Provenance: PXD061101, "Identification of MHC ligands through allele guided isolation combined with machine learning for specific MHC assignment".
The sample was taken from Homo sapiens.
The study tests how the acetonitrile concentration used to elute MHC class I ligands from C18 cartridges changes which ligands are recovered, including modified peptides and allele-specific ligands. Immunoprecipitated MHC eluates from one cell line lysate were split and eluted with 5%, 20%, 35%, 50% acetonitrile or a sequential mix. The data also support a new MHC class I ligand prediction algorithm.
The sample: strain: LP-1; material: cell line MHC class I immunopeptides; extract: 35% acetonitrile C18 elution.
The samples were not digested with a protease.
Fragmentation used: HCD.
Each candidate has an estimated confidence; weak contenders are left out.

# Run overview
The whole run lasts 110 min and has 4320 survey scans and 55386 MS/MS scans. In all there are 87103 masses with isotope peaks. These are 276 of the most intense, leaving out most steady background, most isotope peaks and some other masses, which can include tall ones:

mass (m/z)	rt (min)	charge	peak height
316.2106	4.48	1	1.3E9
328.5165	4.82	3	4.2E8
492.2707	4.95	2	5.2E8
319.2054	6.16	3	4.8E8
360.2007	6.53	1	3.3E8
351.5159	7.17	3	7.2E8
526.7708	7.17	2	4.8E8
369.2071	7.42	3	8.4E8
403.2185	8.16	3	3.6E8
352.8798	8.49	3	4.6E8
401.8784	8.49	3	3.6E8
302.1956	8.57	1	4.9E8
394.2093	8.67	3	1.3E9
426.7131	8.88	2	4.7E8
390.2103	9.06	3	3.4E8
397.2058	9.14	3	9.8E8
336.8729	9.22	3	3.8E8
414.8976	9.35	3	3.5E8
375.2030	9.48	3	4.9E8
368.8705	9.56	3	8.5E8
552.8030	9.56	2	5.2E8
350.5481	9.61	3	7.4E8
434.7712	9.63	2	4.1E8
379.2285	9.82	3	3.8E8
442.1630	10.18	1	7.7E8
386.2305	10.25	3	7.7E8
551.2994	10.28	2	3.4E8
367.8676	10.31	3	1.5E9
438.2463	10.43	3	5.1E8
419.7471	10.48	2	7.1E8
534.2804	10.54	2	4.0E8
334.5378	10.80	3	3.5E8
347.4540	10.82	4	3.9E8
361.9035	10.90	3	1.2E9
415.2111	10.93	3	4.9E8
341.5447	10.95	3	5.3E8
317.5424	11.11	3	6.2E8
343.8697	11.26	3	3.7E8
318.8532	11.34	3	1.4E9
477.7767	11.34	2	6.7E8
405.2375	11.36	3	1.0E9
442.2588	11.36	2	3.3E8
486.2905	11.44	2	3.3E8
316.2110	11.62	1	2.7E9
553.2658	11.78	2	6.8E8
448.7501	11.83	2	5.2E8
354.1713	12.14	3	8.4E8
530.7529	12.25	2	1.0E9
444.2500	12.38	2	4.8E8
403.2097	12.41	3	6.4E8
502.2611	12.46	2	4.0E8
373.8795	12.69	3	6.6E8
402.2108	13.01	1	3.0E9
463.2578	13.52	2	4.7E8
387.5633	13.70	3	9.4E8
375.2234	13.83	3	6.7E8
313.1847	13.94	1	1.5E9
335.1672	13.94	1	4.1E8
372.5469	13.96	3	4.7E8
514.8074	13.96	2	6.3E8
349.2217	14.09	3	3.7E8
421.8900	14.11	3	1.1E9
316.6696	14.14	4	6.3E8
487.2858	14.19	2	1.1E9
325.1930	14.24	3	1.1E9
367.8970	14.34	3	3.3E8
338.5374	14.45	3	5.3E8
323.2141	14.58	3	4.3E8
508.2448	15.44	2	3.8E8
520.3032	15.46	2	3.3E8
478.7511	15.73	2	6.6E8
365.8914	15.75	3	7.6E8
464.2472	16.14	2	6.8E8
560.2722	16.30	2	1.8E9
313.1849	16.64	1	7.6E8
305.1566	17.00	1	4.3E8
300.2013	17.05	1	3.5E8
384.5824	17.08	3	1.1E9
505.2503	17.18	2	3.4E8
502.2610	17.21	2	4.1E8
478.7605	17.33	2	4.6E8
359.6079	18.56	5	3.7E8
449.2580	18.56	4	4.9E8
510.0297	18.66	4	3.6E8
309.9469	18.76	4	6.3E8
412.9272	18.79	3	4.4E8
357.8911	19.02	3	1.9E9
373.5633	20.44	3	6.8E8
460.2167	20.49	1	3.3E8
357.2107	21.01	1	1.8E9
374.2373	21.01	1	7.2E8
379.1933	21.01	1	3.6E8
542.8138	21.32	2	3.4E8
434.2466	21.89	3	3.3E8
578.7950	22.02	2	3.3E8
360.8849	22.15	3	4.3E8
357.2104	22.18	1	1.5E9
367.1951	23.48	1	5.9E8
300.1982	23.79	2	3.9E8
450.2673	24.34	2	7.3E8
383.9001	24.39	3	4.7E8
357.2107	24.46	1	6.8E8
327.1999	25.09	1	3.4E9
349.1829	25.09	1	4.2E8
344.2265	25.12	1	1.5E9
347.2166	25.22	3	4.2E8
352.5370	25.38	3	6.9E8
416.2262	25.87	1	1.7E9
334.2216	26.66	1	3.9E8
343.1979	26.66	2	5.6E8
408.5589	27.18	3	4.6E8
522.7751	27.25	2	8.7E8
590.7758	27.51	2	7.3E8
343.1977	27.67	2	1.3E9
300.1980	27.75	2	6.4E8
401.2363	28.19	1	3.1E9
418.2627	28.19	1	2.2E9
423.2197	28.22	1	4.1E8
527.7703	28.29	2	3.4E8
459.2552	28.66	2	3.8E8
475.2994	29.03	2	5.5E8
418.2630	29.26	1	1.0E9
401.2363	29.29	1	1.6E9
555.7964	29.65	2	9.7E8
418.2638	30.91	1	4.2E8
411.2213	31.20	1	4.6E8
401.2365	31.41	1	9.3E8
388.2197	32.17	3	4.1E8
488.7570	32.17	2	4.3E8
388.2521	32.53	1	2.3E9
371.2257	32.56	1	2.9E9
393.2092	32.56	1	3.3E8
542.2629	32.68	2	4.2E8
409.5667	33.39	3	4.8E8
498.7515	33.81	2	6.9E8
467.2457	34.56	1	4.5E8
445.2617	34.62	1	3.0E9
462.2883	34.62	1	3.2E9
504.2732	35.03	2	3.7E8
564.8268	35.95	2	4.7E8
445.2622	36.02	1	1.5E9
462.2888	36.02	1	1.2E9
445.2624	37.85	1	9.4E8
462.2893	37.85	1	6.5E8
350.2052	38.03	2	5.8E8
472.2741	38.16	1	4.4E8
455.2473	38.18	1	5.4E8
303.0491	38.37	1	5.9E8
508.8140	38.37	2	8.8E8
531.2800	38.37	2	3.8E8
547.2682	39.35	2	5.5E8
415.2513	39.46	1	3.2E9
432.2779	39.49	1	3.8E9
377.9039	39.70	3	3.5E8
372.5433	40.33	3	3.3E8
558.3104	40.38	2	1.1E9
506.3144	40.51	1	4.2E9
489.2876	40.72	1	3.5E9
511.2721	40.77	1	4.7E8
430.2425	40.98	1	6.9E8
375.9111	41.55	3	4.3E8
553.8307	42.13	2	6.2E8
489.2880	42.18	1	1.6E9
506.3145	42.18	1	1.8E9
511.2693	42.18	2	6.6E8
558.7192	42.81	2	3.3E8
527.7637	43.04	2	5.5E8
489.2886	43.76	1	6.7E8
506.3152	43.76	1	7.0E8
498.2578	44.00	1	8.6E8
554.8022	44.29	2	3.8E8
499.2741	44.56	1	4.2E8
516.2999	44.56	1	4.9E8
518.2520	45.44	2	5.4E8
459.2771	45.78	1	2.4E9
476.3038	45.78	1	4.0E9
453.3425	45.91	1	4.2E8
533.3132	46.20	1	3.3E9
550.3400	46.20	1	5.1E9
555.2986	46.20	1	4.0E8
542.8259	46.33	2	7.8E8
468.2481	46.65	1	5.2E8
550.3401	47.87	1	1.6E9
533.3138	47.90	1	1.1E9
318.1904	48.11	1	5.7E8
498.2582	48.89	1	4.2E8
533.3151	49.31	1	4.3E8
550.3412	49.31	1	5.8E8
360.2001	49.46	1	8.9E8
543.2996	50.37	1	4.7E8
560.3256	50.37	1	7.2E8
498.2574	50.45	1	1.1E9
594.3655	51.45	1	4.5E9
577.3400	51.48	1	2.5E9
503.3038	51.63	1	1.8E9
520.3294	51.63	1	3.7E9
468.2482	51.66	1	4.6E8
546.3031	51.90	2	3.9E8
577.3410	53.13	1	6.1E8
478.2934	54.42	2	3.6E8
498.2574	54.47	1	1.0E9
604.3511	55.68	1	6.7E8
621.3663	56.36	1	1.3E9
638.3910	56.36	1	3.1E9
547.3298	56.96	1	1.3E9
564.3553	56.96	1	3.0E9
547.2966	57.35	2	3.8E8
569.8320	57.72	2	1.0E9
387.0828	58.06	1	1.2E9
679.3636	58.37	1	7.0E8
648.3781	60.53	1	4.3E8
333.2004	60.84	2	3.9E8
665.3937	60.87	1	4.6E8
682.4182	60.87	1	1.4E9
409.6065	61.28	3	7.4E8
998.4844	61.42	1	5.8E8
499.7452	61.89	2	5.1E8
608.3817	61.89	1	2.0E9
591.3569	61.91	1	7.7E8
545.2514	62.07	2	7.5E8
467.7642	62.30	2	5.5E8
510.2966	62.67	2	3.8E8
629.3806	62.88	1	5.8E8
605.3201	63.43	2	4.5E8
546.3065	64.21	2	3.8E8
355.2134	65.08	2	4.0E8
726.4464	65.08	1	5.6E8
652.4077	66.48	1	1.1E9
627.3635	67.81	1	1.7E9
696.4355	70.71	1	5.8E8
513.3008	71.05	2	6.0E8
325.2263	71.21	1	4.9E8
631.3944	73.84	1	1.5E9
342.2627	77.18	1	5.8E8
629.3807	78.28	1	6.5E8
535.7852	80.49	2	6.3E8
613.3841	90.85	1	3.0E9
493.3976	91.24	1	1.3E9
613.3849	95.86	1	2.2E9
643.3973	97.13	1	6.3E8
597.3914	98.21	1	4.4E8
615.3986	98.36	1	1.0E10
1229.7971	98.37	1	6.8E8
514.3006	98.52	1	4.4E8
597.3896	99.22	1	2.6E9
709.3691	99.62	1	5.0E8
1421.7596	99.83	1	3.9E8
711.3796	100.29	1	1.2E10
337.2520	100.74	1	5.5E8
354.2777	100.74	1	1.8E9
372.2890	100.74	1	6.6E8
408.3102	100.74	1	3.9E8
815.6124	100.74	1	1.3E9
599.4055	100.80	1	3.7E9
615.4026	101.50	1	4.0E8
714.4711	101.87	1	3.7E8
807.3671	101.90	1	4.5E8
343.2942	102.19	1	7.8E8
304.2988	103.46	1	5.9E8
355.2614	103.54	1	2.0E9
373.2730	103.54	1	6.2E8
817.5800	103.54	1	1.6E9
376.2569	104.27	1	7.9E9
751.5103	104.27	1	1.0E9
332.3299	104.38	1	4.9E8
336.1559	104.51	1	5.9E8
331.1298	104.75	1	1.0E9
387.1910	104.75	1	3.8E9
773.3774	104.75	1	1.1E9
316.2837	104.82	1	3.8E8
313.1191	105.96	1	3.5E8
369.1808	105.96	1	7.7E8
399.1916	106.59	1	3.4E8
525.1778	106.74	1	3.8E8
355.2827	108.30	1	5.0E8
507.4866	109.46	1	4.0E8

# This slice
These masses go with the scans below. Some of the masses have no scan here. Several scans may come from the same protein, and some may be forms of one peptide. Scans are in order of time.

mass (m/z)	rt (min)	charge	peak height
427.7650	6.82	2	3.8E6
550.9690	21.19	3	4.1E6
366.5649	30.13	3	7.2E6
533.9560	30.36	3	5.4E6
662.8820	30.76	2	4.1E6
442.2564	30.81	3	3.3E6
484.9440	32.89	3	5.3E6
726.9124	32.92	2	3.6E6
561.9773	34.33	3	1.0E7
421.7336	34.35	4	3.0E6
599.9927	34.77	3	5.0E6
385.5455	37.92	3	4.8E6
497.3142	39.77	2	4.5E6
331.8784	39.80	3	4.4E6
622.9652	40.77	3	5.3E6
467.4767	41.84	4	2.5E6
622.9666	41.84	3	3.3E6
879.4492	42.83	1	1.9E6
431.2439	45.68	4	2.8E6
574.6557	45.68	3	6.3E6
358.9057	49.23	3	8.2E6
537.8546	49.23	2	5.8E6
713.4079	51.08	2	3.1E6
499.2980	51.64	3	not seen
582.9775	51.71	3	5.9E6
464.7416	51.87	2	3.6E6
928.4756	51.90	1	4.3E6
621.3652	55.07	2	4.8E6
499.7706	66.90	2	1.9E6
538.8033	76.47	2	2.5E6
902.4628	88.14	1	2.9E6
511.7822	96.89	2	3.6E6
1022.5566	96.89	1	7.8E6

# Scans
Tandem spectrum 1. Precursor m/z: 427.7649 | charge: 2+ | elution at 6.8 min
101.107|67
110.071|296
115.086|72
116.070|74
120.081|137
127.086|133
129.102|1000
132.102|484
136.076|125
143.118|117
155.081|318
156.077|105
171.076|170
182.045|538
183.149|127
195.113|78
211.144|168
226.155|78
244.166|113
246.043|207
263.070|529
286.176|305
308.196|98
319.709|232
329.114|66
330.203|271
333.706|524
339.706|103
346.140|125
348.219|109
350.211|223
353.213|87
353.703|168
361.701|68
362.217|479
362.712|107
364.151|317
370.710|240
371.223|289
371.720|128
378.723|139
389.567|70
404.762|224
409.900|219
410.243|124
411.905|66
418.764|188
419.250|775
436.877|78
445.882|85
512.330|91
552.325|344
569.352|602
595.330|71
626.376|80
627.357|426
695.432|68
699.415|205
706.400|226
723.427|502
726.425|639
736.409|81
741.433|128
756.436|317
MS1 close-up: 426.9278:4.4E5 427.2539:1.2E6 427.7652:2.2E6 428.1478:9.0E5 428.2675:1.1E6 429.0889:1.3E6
Peptide call: KVRAGGPGL (prob. 99%)
Peak identities: a1 101.11 | GP-CO internal 127.09 | y1 132.10 | GP internal 155.08 | b2-NH3 211.14 | y3 286.18 | b7++ 333.71 | b8-H2O++ 353.21 | b8-NH3++ 353.70 | b8++ 362.22 | parent-NH3++ 419.25 | b5 512.33 | b6-NH3 552.33 | b6 569.35 | y7 627.36 | a8 695.43 | b8-NH3 706.40 | b8 723.43 | y8 726.43

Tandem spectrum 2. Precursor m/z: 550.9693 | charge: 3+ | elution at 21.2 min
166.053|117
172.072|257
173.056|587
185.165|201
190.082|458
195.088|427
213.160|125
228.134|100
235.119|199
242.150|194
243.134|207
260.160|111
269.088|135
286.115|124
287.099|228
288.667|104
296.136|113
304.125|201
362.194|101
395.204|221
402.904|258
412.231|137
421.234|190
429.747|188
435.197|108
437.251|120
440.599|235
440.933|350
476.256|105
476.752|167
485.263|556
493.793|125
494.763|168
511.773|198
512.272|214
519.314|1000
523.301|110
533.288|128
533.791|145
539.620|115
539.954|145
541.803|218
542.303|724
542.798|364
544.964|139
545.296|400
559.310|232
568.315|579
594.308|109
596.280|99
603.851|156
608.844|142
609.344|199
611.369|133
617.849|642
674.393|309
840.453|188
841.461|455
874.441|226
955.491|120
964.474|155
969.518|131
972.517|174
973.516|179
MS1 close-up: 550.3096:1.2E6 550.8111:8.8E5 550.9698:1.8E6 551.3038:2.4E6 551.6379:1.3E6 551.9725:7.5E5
Peptide call: HGTVKAENGKLVINGN (prob. 99%)
Peak identities: y2-H2O 172.07 | y2-NH3 173.06 | y2 190.08 | b2 195.09 | y3-H2O 286.12 | y3-NH3 287.10 | b6-H2O++ 288.67 | b3 296.14 | y3 304.13 | b7++ 362.19 | b4 395.20 | b10++ 511.77 | b10++ isotope 512.27 | b5 523.30 | parent-H2O+++ 544.96 | parent-NH3+++ 545.30 | b11-H2O++ 559.31 | b11++ 568.32 | b12-H2O++ 608.84 | b12-H2O++ isotope 609.34 | b12++ 617.85 | b13++ 674.39

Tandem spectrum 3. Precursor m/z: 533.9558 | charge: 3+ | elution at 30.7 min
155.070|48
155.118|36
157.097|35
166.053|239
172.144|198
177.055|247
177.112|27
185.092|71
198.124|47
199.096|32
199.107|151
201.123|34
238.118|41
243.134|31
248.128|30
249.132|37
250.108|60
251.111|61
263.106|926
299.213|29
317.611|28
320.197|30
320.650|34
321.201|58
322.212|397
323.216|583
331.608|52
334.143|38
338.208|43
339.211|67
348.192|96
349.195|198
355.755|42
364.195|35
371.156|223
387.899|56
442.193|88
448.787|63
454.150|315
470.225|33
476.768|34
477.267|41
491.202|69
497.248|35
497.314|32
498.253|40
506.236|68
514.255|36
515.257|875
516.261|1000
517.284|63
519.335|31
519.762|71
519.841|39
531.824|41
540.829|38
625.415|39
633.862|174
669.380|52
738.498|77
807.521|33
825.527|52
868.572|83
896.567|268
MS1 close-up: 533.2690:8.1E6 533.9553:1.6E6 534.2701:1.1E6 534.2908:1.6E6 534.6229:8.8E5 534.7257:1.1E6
Peptide call: GAKRVIISAPSADAPM[Oxidation] (prob. 99%)
Peak identities: y1 166.05 | y2-CH4SO 199.11 | y2 263.11 | y3 334.14 | PSAD internal 371.16 | PSADA internal 442.19 | b9++ 448.79 | b10++ 497.31 | b11-H2O++ 531.82 | b11++ 540.83 | b6 625.42 | b13++ 633.86 | b14++ 669.38 | b7 738.50 | b8-H2O 807.52 | b8 825.53 | a9 868.57 | b9 896.57

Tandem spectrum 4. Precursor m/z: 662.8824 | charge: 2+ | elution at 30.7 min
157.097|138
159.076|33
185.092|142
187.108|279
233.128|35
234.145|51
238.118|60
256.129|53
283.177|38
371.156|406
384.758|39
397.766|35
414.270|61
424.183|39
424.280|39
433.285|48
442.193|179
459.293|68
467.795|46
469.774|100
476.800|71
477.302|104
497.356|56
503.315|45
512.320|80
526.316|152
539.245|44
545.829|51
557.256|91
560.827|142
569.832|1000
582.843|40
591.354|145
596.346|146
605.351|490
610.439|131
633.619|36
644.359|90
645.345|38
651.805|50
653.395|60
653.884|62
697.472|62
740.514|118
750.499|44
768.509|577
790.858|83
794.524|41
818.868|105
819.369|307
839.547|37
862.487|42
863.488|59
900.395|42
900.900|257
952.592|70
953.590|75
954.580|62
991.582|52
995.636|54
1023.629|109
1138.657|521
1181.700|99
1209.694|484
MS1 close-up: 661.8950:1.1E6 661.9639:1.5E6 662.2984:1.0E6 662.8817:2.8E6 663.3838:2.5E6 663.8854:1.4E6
Peptide call: KRVIISAPSADAP (prob. 99%)
Peak identities: PS-CO internal 157.10 | SA internal 159.08 | PS internal 185.09 | y2 187.11 | SAP-H2O internal 238.12 | SAP internal 256.13 | PSAD internal 371.16 | b7++ 384.76 | b8-H2O++ 424.28 | b8++ 433.29 | y5-H2O 442.19 | b9-H2O++ 467.80 | b9++ 476.80 | b4 497.36 | b10-H2O++ 503.32 | b10++ 512.32 | y6-H2O 539.25 | y6 557.26 | b11-H2O++ 560.83 | b11++ 569.83 | b12-H2O++ 596.35 | b12++ 605.35 | b5 610.44 | parent-H2O++ 653.88 | b6 697.47 | a7 740.51 | b7-H2O 750.50 | b7 768.51 | b9 952.59 | b9 isotope 953.59 | a10 995.64 | b10 1023.63 | b11 1138.66 | a12 1181.70 | b12 1209.69

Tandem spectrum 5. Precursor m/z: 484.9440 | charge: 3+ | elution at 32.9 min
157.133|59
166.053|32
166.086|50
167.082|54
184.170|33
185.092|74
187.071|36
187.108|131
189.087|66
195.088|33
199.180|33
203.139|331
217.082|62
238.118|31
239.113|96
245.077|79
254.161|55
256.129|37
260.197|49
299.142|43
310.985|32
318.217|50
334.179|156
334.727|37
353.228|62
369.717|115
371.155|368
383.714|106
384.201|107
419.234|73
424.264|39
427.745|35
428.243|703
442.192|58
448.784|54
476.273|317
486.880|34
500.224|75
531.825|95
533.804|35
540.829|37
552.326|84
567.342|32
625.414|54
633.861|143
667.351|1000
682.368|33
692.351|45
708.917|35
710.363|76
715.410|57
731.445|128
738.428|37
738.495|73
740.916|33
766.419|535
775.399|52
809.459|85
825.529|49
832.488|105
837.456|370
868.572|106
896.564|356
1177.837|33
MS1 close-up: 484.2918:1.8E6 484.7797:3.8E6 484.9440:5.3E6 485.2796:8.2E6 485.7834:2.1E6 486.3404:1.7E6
Compared with scan 4, this peptide measures about 128.06 Da heavier. Recurring here: scan 4's y2. Shifted by that mass, divided by the ion's charge: that scan's b4 to 625.41 (b6 here), b5 to 738.50 (b7 here), b6 to 825.53 (b8 here), b7 to 896.56 (b9 here), b7++ to 448.78 (b9++ here).
Peptide call: GAKRVIISAPSADAP (prob. 90%)
Peak identities: y2 187.11 | y5-H2O 442.19 | b9++ 448.78 | b11-H2O++ 531.83 | b11++ 540.83 | b12-H2O++ 567.34 | b6 625.41 | b13++ 633.86 | b7 738.50 | b8 825.53 | a9 868.57 | b9 896.56
Probable second peptide in the scan: HTFGGPLLK/2 at m/z 485.28, with b2 239.11 | y2 260.20 | b5 500.22 | b7 710.36 | y7 731.45 | y8 832.49

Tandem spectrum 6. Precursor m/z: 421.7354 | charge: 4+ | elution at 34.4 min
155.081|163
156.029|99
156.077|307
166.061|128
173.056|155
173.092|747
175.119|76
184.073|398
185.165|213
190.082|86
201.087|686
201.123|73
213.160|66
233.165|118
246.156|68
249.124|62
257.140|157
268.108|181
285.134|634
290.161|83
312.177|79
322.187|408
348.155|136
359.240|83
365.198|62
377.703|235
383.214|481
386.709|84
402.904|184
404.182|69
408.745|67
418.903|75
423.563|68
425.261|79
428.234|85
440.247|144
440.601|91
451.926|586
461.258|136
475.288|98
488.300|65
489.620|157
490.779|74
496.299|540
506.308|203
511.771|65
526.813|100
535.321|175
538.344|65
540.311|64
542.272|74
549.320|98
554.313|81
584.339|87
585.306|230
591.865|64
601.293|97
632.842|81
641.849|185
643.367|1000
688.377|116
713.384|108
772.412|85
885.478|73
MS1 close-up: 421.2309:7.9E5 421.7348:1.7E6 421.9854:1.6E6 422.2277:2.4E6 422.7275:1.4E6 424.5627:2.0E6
Peptide call: FHGTVKAENGKLVING (prob. 90%)
Peak identities: y2-NH3 173.06 | y2 190.08 | a2 257.14 | b2 285.13 | b12+++ 428.23 | b13+++ 461.26 | b5 542.27 | b11++ 585.31 | b12-H2O++ 632.84 | b12++ 641.85

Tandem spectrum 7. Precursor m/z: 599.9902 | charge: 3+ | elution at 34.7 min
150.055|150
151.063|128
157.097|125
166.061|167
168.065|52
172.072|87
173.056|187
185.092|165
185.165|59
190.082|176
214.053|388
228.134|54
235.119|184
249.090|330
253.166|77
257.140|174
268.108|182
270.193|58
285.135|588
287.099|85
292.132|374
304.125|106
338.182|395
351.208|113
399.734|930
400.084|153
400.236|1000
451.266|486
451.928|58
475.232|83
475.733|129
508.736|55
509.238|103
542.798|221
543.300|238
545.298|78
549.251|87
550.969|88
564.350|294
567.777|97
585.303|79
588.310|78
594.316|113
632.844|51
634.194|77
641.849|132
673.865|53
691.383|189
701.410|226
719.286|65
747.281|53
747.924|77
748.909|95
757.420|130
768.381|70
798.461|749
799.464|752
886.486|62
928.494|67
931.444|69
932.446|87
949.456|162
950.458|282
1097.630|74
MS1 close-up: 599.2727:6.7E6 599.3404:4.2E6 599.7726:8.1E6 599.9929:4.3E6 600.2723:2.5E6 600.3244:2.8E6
Against scan 6, the neutral mass is about 114.04 Da heavier. Recurring here: that scan's b2, b11++ and b12++. Shifted by that mass: that scan's y2 to 304.13 (y3 here).
Peptide call: FHGTVKAENGKLVINGN (prob. 90%)
Peak identities: y2-H2O 172.07 | y2-NH3 173.06 | y2 190.08 | a2 257.14 | b2 285.14 | y3-NH3 287.10 | y3 304.13 | y16+++ 550.97 | b11++ 585.30 | parent-NH3+++ 594.32 | b12-H2O++ 632.84 | b12++ 641.85 | b13++ 691.38 | b14++ 747.92 | y15-NH3++ 748.91 | y15++ 757.42

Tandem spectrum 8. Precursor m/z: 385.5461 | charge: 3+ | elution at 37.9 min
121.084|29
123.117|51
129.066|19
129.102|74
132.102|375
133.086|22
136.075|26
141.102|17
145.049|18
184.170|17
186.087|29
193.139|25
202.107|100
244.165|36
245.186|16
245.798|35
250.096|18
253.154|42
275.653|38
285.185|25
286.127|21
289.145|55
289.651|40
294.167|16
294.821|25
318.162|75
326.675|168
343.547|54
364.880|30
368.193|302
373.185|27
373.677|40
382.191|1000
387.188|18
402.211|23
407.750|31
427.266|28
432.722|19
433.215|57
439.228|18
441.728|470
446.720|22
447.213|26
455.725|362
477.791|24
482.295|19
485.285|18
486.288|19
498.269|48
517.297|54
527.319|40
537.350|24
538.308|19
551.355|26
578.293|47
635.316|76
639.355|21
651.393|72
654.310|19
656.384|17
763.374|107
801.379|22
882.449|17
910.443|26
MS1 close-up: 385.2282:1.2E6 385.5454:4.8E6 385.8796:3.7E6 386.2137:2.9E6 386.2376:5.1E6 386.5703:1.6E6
Peptide call: HRFHGQFLL (prob. 99%)
Peak identities: y1 132.10 | GQ internal 186.09 | y2 245.19 | b4++ 289.65 | b2 294.17 | b5++ 318.16 | b6-H2O++ 373.19 | b6-NH3++ 373.68 | b6++ 382.19 | b7-H2O++ 446.72 | b7-NH3++ 447.21 | b7++ 455.73 | b4 578.29 | b5 635.32 | b6 763.37 | a7 882.45 | b7 910.44

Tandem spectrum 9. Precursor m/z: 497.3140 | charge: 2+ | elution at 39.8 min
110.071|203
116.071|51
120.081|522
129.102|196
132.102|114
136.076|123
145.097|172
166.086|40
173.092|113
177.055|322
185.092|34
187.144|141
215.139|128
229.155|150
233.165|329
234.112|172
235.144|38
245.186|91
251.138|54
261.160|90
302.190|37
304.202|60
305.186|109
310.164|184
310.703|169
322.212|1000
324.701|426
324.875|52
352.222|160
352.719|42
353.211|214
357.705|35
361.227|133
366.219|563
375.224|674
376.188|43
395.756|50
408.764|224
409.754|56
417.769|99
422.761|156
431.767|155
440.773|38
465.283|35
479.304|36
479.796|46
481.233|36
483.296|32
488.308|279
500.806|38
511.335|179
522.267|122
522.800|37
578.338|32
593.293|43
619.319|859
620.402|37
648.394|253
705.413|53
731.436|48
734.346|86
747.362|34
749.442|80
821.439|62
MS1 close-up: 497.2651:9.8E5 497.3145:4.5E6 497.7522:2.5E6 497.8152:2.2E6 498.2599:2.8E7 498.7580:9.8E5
Peptide call: QRILHTLL (prob. 95%)
Peak identities: immonium H 110.07 | y1 132.10 | y2 245.19 | b5++ 324.70 | b6-H2O++ 366.22 | b6++ 375.22 | b7-H2O++ 422.76 | b7++ 431.77 | y4-H2O 465.28 | y4 483.30 | parent-H2O++ 488.31 | b4 511.34 | a5 620.40 | b5 648.39 | b6-H2O 731.44 | b6 749.44

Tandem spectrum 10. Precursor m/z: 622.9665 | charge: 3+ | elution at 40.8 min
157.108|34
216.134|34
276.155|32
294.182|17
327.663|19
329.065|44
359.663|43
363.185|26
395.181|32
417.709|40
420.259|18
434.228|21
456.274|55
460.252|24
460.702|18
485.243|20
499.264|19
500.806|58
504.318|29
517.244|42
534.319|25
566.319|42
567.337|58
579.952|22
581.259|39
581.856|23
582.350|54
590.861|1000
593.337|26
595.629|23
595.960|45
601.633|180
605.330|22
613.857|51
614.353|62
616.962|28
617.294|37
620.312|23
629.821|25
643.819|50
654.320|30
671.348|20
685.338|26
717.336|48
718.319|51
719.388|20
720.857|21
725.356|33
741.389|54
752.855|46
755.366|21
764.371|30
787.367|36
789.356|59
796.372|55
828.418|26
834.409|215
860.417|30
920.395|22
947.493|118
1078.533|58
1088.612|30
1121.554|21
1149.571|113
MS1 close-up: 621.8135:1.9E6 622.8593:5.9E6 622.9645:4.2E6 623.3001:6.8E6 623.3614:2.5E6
Peptide call: YSNRVVDLMAHM[Oxidation]ASKE (prob. 99%)
Peak identities: y2 276.16 | y6-CH4SO++ 327.66 | y6++ 359.66 | y3 363.19 | y7++ 395.18 | b7++ 417.71 | y4 434.23 | y8++ 460.70 | y9-CH4SO++ 485.24 | y9++ 517.24 | y5 581.26 | parent-CH4SO+++ 601.63 | parent-H2O+++ 616.96 | parent-NH3+++ 617.29 | b5 620.31 | b11++ 643.82 | y6-CH4SO 654.32 | b12++ 717.34 | y6 718.32 | b6 719.39 | y7-CH4SO 725.36 | b13++ 752.86 | b14-H2O++ 787.37 | y7 789.36 | b14++ 796.37 | b7 834.41 | b15++ 860.42 | y8 920.40 | b8 947.49 | b9 1078.53 | b10 1149.57

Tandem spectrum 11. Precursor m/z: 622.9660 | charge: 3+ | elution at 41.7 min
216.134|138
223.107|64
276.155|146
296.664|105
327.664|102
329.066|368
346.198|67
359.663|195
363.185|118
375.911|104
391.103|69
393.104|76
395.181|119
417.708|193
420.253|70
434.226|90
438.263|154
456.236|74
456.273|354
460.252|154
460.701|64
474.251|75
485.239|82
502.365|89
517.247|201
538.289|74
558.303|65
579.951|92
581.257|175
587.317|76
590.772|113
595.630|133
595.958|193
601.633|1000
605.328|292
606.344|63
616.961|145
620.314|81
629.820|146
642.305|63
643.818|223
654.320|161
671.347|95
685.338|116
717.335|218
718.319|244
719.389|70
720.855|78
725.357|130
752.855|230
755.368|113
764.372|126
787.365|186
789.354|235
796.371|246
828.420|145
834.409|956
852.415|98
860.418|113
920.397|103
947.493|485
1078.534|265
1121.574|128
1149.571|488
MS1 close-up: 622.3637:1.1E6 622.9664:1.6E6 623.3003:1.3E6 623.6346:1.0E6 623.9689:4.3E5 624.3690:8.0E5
Same precursor as scan 10. Recurring here: scan 10's y5, y6, y6++, y7, y7++, y8, y8++ and y9++.
Peptide call: YSNRVVDLMAHM[Oxidation]ASKE (prob. 99%)
Peak identities: SK internal 216.13 | a2 223.11 | y2 276.16 | y6-CH4SO++ 327.66 | y6++ 359.66 | y3 363.19 | y7++ 395.18 | b7++ 417.71 | y4 434.23 | y8++ 460.70 | b8++ 474.25 | y9++ 517.25 | y5 581.26 | parent-CH4SO+++ 601.63 | parent-H2O+++ 616.96 | b5 620.31 | b11++ 643.82 | y6-CH4SO 654.32 | b12++ 717.34 | y6 718.32 | b6 719.39 | y7-CH4SO 725.36 | b13++ 752.86 | b14-H2O++ 787.37 | y7 789.35 | b14++ 796.37 | b7 834.41 | y15++ 852.42 | b15++ 860.42 | y8 920.40 | b8 947.49 | b9 1078.53 | a10 1121.57 | b10 1149.57

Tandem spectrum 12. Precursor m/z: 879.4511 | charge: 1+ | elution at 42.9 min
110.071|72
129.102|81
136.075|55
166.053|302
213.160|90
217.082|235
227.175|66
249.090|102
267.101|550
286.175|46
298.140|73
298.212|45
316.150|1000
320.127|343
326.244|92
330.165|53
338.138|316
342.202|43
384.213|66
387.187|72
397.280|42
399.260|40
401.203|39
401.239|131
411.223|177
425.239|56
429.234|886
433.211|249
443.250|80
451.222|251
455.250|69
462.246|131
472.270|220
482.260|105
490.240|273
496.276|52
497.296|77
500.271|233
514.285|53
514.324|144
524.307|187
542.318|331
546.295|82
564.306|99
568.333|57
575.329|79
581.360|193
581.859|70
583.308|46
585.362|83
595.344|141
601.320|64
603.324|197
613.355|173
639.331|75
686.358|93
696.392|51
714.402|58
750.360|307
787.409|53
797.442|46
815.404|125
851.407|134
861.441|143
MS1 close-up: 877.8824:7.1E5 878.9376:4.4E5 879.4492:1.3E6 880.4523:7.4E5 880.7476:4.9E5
Peptide call: SEVLLATM[Oxidation] (prob. 99%)
Peak identities: y1 166.05 | VL internal 213.16 | b2 217.08 | LL internal 227.18 | y2-H2O 249.09 | y2 267.10 | LAT internal 286.18 | LLA internal 298.21 | b3 316.15 | y3-H2O 320.13 | VLL internal 326.24 | y3 338.14 | EVL internal 342.20 | VLLA internal 397.28 | LLAT internal 399.26 | a4 401.24 | b4-H2O 411.22 | b4 429.23 | y4-H2O 433.21 | y4 451.22 | a5 514.32 | b5-H2O 524.31 | b5 542.32 | y5-H2O 546.30 | y5 564.31 | a6 585.36 | b6-H2O 595.34 | b6 613.36 | b7-H2O 696.39 | b7 714.40 | parent-H2O 861.44

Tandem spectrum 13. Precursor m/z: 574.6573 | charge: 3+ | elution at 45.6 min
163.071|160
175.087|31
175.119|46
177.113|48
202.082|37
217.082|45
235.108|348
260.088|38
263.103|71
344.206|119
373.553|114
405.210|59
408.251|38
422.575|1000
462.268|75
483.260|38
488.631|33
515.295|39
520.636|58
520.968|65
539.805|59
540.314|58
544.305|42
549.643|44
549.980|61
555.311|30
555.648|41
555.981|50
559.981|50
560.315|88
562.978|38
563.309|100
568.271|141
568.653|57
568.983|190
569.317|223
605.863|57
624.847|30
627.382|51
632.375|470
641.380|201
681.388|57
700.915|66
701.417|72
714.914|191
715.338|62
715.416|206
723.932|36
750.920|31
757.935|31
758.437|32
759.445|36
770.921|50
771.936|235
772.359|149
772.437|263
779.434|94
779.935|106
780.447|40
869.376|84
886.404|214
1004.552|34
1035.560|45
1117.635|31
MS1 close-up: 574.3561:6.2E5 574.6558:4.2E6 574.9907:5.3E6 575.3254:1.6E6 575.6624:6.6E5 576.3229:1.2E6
Peptide call: FGRIGRLVTRAAFNSG (prob. 90%)
Peak identities: y2 163.07 | y3-NH3 260.09 | b6++ 344.21 | parent-H2O+++ 568.65 | parent-NH3+++ 568.98 | parent-NH3+++ isotope 569.32 | b11-NH3++ 605.86 | y12++ 624.85 | b12-NH3++ 641.38 | y13++ 681.39 | b13-NH3++ 714.91 | b13-NH3++ isotope 715.42 | y14-NH3++ 750.92 | y14++ 759.45 | b14-NH3++ 771.94 | b14-NH3++ isotope 772.44 | y15-NH3++ 779.43 | y15-NH3++ isotope 779.94 | b14++ 780.45 | y10 1035.56

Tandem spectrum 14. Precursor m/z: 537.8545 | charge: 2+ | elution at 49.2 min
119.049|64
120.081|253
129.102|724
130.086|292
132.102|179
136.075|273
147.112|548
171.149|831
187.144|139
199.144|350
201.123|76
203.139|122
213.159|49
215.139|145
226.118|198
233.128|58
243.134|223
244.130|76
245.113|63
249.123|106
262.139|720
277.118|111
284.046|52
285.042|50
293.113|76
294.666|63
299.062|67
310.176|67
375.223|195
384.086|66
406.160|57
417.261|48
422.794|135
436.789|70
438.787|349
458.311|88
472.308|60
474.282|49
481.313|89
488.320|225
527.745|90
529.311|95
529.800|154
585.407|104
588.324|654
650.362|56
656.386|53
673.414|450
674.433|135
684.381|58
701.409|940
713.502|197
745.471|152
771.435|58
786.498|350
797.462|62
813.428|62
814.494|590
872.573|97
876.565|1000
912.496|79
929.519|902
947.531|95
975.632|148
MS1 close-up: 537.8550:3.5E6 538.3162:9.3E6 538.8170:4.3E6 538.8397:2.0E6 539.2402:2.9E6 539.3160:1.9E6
Peptide call: VVYKRLIAL (prob. 99%)
Peak identities: y1 132.10 | immonium Y 136.08 | a2 171.15 | b2 199.14 | y2 203.14 | b7++ 436.79 | y7++ 438.79 | b8++ 472.31 | y8++ 488.32 | y5 585.41 | y6 713.50 | b7 872.57 | y7 876.57 | y8 975.63

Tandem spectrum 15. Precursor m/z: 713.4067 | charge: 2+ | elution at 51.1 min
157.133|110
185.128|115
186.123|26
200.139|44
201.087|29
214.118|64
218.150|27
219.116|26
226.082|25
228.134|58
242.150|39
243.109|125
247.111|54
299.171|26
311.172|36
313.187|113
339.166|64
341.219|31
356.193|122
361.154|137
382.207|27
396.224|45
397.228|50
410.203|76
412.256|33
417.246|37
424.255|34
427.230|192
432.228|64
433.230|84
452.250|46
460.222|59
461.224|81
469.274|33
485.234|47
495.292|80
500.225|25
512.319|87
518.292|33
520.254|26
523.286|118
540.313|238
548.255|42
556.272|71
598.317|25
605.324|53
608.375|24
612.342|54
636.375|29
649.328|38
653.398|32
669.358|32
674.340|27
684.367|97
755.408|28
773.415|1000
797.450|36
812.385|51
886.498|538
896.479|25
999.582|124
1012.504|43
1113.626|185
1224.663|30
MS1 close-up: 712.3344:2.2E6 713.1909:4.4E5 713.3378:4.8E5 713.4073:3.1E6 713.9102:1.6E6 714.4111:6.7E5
Peptide call: ALQNIIPASTGAAKA (prob. 99%)
Peak identities: a2 157.13 | b2 185.13 | y2-H2O 200.14 | y2 218.15 | NI internal 228.13 | LQ internal 242.15 | QN internal 243.11 | b3 313.19 | NII internal 341.22 | LQN internal 356.19 | b4-NH3 410.20 | y5 417.25 | b4 427.23 | LQNI internal 469.27 | PASTGA internal 485.23 | a5 512.32 | y6 518.29 | b5-NH3 523.29 | b5 540.31 | y7 605.32 | y13-H2O++ 612.34 | b6-NH3 636.38 | b6 653.40 | y9-H2O 755.41 | y9 773.42 | y10 886.50 | y11 999.58 | y12 1113.63 | y13-NH3 1224.66

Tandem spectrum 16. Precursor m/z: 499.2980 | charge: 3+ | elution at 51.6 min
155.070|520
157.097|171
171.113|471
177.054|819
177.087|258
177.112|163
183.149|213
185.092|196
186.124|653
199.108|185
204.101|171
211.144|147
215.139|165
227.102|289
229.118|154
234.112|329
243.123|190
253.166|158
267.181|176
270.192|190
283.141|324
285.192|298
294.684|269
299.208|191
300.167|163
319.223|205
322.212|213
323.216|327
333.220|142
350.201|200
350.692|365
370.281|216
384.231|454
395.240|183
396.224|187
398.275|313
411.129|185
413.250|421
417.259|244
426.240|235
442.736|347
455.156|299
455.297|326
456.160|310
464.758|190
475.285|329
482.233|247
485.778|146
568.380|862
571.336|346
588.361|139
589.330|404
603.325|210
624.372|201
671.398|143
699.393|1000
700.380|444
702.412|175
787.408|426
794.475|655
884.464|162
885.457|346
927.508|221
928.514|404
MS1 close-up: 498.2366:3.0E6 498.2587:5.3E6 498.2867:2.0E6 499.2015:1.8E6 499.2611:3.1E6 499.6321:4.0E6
Peptide call: AVGKVIPELNGKLTG (prob. 99%)
Peak identities: b2 171.11 | y2 177.09 | VGK internal 285.19 | GKL internal 299.21 | NGK internal 300.17 | b7++ 333.22 | GKVI internal 398.28 | LNGK internal 413.25 | b5 455.30 | y9++ 464.76 | y5 475.29 | b6 568.38 | y6 589.33 | y7 702.41 | b8 794.48 | y9 928.51

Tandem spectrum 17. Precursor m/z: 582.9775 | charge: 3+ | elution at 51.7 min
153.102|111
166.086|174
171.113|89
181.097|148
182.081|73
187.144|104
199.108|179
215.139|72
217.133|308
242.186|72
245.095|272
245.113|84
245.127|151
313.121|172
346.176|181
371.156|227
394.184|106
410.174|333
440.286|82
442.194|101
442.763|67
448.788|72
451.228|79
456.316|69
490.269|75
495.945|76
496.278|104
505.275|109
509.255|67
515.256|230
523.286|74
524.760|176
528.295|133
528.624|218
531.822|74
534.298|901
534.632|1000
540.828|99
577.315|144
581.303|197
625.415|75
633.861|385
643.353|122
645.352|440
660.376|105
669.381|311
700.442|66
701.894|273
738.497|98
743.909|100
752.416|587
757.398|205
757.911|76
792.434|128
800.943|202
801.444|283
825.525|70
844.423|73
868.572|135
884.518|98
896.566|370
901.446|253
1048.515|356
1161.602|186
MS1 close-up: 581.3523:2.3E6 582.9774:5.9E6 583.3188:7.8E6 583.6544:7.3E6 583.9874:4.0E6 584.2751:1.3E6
Relative to scan 3, this peptide measures about 147.07 Da heavier. Shared peaks include scan 3's b6, b7, b8, b9, b9++, b11++, b13++ and b14++. Moved by the same mass: that scan's y1 to 313.12 (y2 here), y2 to 410.17 (y3 here).
Peptide call: GAKRVIISAPSADAPM[Oxidation]F (prob. 99%)
Peak identities: y1 166.09 | y2 313.12 | y3-CH4SO 346.18 | PSAD internal 371.16 | y3 410.17 | PSADA internal 442.19 | b9++ 448.79 | b11-H2O++ 531.82 | b11++ 540.83 | b6 625.42 | b13++ 633.86 | b14-H2O++ 660.38 | b14++ 669.38 | b7 738.50 | b8 825.53 | a9 868.57 | b9 896.57

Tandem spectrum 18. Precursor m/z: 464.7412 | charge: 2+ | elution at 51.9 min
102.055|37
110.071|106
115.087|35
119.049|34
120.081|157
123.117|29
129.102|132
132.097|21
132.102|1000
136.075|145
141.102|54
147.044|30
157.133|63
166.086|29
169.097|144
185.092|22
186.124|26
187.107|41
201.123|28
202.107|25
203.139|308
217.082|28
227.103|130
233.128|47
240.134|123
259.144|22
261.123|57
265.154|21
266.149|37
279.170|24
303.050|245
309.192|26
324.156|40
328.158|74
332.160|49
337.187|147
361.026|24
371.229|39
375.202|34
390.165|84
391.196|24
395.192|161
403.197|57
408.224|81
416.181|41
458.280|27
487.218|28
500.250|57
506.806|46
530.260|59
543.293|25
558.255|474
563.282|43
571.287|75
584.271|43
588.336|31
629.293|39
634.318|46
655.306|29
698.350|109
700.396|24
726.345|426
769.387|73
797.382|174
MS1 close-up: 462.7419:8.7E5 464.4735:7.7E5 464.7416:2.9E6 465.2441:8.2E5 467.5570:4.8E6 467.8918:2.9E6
Peptide call: YPEPAPAAL (prob. 98%)
Peak identities: immonium E 102.06 | y1 132.10 | immonium Y 136.08 | PA-CO internal 141.10 | PA internal 169.10 | y2 203.14 | PE internal 227.10 | a2 233.13 | APA internal 240.13 | b2 261.12 | PAP internal 266.15 | PEP internal 324.16 | PAPA internal 337.19 | y4 371.23 | b3 390.17 | PEPA internal 395.19 | PAPAA internal 408.22 | b4 487.22 | a5 530.26 | b5 558.26 | PEPAPA internal 563.28 | b6 655.31 | a7 698.35 | b7 726.35 | a8 769.39 | b8 797.38

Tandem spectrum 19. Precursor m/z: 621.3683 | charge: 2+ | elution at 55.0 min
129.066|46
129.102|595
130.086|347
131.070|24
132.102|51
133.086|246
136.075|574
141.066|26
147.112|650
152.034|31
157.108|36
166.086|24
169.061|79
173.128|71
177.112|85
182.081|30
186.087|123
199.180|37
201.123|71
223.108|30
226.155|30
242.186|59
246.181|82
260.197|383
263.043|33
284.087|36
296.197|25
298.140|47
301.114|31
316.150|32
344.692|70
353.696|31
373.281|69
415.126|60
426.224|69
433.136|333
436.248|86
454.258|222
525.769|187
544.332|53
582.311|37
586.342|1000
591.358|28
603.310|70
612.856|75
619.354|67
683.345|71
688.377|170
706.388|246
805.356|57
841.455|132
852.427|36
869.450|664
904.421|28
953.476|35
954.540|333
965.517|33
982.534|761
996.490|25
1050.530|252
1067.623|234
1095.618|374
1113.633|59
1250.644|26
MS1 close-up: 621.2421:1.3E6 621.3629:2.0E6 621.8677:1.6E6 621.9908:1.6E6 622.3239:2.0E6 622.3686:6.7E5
Peptide call: RLYSVSYLLK (prob. 99%)
Peak identities: y1-H2O 129.10 | y1-NH3 130.09 | immonium Y 136.08 | y1 147.11 | y2-H2O 242.19 | y2 260.20 | b6-H2O++ 344.69 | b6++ 353.70 | y3 373.28 | b7-H2O++ 426.22 | a5 591.36 | parent-NH3++ 612.86 | b5 619.35 | b6-H2O 688.38 | b6 706.39 | a7 841.46 | b7-NH3 852.43 | b7 869.45 | a8 954.54 | b8-NH3 965.52 | b8 982.53 | a9 1067.62 | b9 1095.62

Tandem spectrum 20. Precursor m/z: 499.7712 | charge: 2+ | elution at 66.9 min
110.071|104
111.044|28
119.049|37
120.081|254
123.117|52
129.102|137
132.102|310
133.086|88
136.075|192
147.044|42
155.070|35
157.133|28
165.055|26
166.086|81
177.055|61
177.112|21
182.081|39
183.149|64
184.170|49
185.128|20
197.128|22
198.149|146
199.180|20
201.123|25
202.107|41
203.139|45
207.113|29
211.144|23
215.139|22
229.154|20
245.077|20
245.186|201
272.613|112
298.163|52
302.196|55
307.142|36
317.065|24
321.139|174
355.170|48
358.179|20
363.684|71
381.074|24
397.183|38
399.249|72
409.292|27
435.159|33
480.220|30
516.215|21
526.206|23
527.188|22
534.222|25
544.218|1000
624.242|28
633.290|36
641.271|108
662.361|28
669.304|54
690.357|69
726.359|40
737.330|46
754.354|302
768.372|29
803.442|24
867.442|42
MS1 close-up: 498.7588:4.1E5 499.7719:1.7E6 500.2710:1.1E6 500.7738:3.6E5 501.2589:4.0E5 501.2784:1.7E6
Peptide call: M[Oxidation]PQGNPLLL (prob. 99%)
Peak identities: y1 132.10 | PL-CO internal 183.15 | PL internal 211.14 | y2 245.19 | PQGN internal 397.18 | b5-CH4SO 480.22 | b5-H2O 526.21 | b5-NH3 527.19 | b5 544.22 | b6-NH3 624.24 | b6 641.27 | b7-CH4SO 690.36 | a7 726.36 | b7-NH3 737.33 | b7 754.35 | b8-CH4SO 803.44 | b8 867.44

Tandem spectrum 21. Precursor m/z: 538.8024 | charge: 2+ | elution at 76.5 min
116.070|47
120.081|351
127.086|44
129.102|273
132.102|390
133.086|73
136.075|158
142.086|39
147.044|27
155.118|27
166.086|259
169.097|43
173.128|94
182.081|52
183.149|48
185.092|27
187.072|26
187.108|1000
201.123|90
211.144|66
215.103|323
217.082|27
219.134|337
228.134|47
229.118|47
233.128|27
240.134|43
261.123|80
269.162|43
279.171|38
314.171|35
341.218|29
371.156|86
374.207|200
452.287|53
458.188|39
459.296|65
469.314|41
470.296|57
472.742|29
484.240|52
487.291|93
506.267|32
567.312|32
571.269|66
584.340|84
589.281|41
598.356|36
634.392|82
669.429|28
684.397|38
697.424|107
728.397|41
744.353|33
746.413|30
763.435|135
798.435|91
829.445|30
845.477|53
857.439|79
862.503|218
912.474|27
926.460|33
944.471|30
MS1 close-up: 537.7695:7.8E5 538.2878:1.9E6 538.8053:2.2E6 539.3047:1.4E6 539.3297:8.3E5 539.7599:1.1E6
Peptide call: DVVEKLNLF (prob. 99%)
Peak identities: immonium F 120.08 | y1 166.09 | a2 187.11 | VE-CO internal 201.12 | b2 215.10 | LN internal 228.13 | VE internal 229.12 | y2 279.17 | b3 314.17 | LNL internal 341.22 | KLNL internal 469.31 | VEKL internal 470.30 | y5 634.39 | b6 684.40 | y6-NH3 746.41 | y6 763.44 | b7 798.44 | y7-NH3 845.48 | y7 862.50

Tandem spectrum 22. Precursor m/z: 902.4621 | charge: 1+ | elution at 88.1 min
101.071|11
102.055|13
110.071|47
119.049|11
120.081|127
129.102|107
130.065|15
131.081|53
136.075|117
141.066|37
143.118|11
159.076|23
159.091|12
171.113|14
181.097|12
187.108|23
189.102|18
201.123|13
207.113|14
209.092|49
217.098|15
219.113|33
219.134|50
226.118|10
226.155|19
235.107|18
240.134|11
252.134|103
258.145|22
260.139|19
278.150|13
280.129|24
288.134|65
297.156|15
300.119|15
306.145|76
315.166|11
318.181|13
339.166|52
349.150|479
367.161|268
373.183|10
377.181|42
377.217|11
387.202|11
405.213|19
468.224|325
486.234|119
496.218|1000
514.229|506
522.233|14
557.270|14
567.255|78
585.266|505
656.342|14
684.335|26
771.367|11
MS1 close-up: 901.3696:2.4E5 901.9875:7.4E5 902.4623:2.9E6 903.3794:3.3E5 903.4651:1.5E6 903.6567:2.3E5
Peptide call: [Gln->pyro-Glu]-QPASFAVSL (prob. 99%)
Peak identities: immonium Q 101.07 | immonium F 120.08 | AS-CO internal 131.08 | AS-H2O internal 141.07 | AV-CO internal 143.12 | AS internal 159.08 | AV internal 171.11 | a2 181.10 | VS internal 187.11 | y2-H2O 201.12 | SF-CO internal 207.11 | b2 209.09 | SF-H2O internal 217.10 | FA internal 219.11 | y2 219.13 | SF internal 235.11 | AVS-H2O internal 240.13 | a3 252.13 | AVS internal 258.15 | b3 280.13 | ASF-H2O internal 288.13 | ASF internal 306.15 | FAV internal 318.18 | a4 339.17 | b4-H2O 349.15 | b4 367.16 | ASFA internal 377.18 | SFAV internal 405.21 | a5 486.23 | b5-H2O 496.22 | b5 514.23 | a6 557.27 | b6-H2O 567.26 | b6 585.27 | a7 656.34 | b7 684.34 | b8 771.37

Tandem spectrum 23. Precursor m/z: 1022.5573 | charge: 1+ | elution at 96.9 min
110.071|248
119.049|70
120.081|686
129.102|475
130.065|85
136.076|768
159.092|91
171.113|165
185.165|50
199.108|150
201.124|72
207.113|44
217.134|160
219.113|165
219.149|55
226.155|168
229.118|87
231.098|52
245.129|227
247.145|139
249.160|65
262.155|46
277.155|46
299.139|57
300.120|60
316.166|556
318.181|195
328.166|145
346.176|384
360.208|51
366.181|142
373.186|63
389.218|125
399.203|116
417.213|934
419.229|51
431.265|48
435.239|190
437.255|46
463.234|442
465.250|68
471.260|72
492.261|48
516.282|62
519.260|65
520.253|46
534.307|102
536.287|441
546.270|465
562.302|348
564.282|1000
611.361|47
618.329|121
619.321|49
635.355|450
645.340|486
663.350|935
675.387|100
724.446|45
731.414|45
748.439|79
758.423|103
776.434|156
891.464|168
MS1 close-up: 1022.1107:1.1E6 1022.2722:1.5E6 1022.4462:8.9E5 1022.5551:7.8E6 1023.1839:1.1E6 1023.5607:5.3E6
Peptide call: TPFAFVIDL (prob. 99%)
Peak identities: immonium F 120.08 | a2 171.11 | b2 199.11 | PF-CO internal 217.13 | FA internal 219.11 | FV-CO internal 219.15 | y2-H2O 229.12 | PF internal 245.13 | FV internal 247.15 | PFA internal 316.17 | a3 318.18 | b3 346.18 | FAF internal 366.18 | a4 389.22 | b4-H2O 399.20 | b4 417.21 | AFVI internal 431.27 | PFAF internal 463.23 | FAFV internal 465.25 | a5 536.29 | b5-H2O 546.27 | PFAFV internal 562.30 | b5 564.28 | a6 635.36 | b6-H2O 645.34 | b6 663.35 | PFAFVI internal 675.39 | a7 748.44 | b7-H2O 758.42 | b7 776.43 | b8 891.46

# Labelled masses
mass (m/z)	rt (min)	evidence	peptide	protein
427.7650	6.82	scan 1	KVRAGGPGL	FLNA (or a close relative)
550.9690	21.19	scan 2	HGTVKAENGKLVINGN	GAPDH
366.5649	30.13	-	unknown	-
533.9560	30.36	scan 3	GAKRVIISAPSADAPM[Oxidation]	GAPDH
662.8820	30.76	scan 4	KRVIISAPSADAP	GAPDH
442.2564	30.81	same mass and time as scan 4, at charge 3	KRVIISAPSADAP	GAPDH
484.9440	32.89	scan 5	GAKRVIISAPSADAP	GAPDH
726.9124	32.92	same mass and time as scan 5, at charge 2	GAKRVIISAPSADAP	GAPDH
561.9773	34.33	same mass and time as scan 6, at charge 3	FHGTVKAENGKLVING	GAPDH
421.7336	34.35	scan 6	FHGTVKAENGKLVING	GAPDH
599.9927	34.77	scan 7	FHGTVKAENGKLVINGN	GAPDH
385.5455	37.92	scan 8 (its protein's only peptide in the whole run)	HRFHGQFLL	FGD3 (rests on one peptide)
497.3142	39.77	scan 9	QRILHTLL	NUP93
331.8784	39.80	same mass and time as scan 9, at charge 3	QRILHTLL	NUP93
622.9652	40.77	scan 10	YSNRVVDLMAHM[Oxidation]ASKE	GAPDH
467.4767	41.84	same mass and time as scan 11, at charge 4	YSNRVVDLMAHM[Oxidation]ASKE	GAPDH
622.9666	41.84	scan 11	YSNRVVDLMAHM[Oxidation]ASKE	GAPDH
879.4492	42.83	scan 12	SEVLLATM[Oxidation]	NUP93
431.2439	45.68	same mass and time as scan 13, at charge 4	FGRIGRLVTRAAFNSG	GAPDH
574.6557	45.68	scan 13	FGRIGRLVTRAAFNSG	GAPDH
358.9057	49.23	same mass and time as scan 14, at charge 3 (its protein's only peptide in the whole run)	VVYKRLIAL	MFSD8 (rests on one peptide)
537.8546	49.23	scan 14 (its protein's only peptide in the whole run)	VVYKRLIAL	MFSD8 (rests on one peptide)
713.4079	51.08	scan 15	ALQNIIPASTGAAKA	GAPDH
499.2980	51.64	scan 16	AVGKVIPELNGKLTG	GAPDH
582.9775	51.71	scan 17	GAKRVIISAPSADAPM[Oxidation]F	GAPDH
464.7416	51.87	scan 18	YPEPAPAAL	IRF2BP1
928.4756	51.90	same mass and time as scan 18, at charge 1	YPEPAPAAL	IRF2BP1
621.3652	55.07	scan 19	RLYSVSYLLK	FLNA
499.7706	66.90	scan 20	M[Oxidation]PQGNPLLL	SNX8
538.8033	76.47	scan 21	DVVEKLNLF	SNX8
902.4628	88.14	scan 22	[Gln->pyro-Glu]-QPASFAVSL	FLNA
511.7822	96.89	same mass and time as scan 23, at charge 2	TPFAFVIDL	CNOT1
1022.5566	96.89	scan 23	TPFAFVIDL	CNOT1

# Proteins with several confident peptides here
- Scans 1, 19 and 22: 3 peptides of Filamin-A (FLNA, P21333). These scans cover residues 2240-2248, 2349-2357 and 2612-2621 of its 2647 residues. 1 of the peptides could also come from a close relative.
- Scans 2, 3, 4, 5, 6, 7, 10, 11, 13, 15, 16 and 17: 11 peptides of Glyceraldehyde-3-phosphate dehydrogenase (GAPDH, P04406). These scans cover residues 11-26, 56-72, 115-131, 202-230 and 320-335 of its 335 residues.
- Scans 9 and 12: 2 peptides of Nuclear pore complex protein Nup93 (NUP93, Q8N1F7). These scans cover residues 142-149 and 746-753 of its 819 residues.
- Scans 20 and 21: 2 peptides of Sorting nexin-8 (SNX8, Q9Y5X2). These scans cover residues 56-64 and 312-320 of its 465 residues.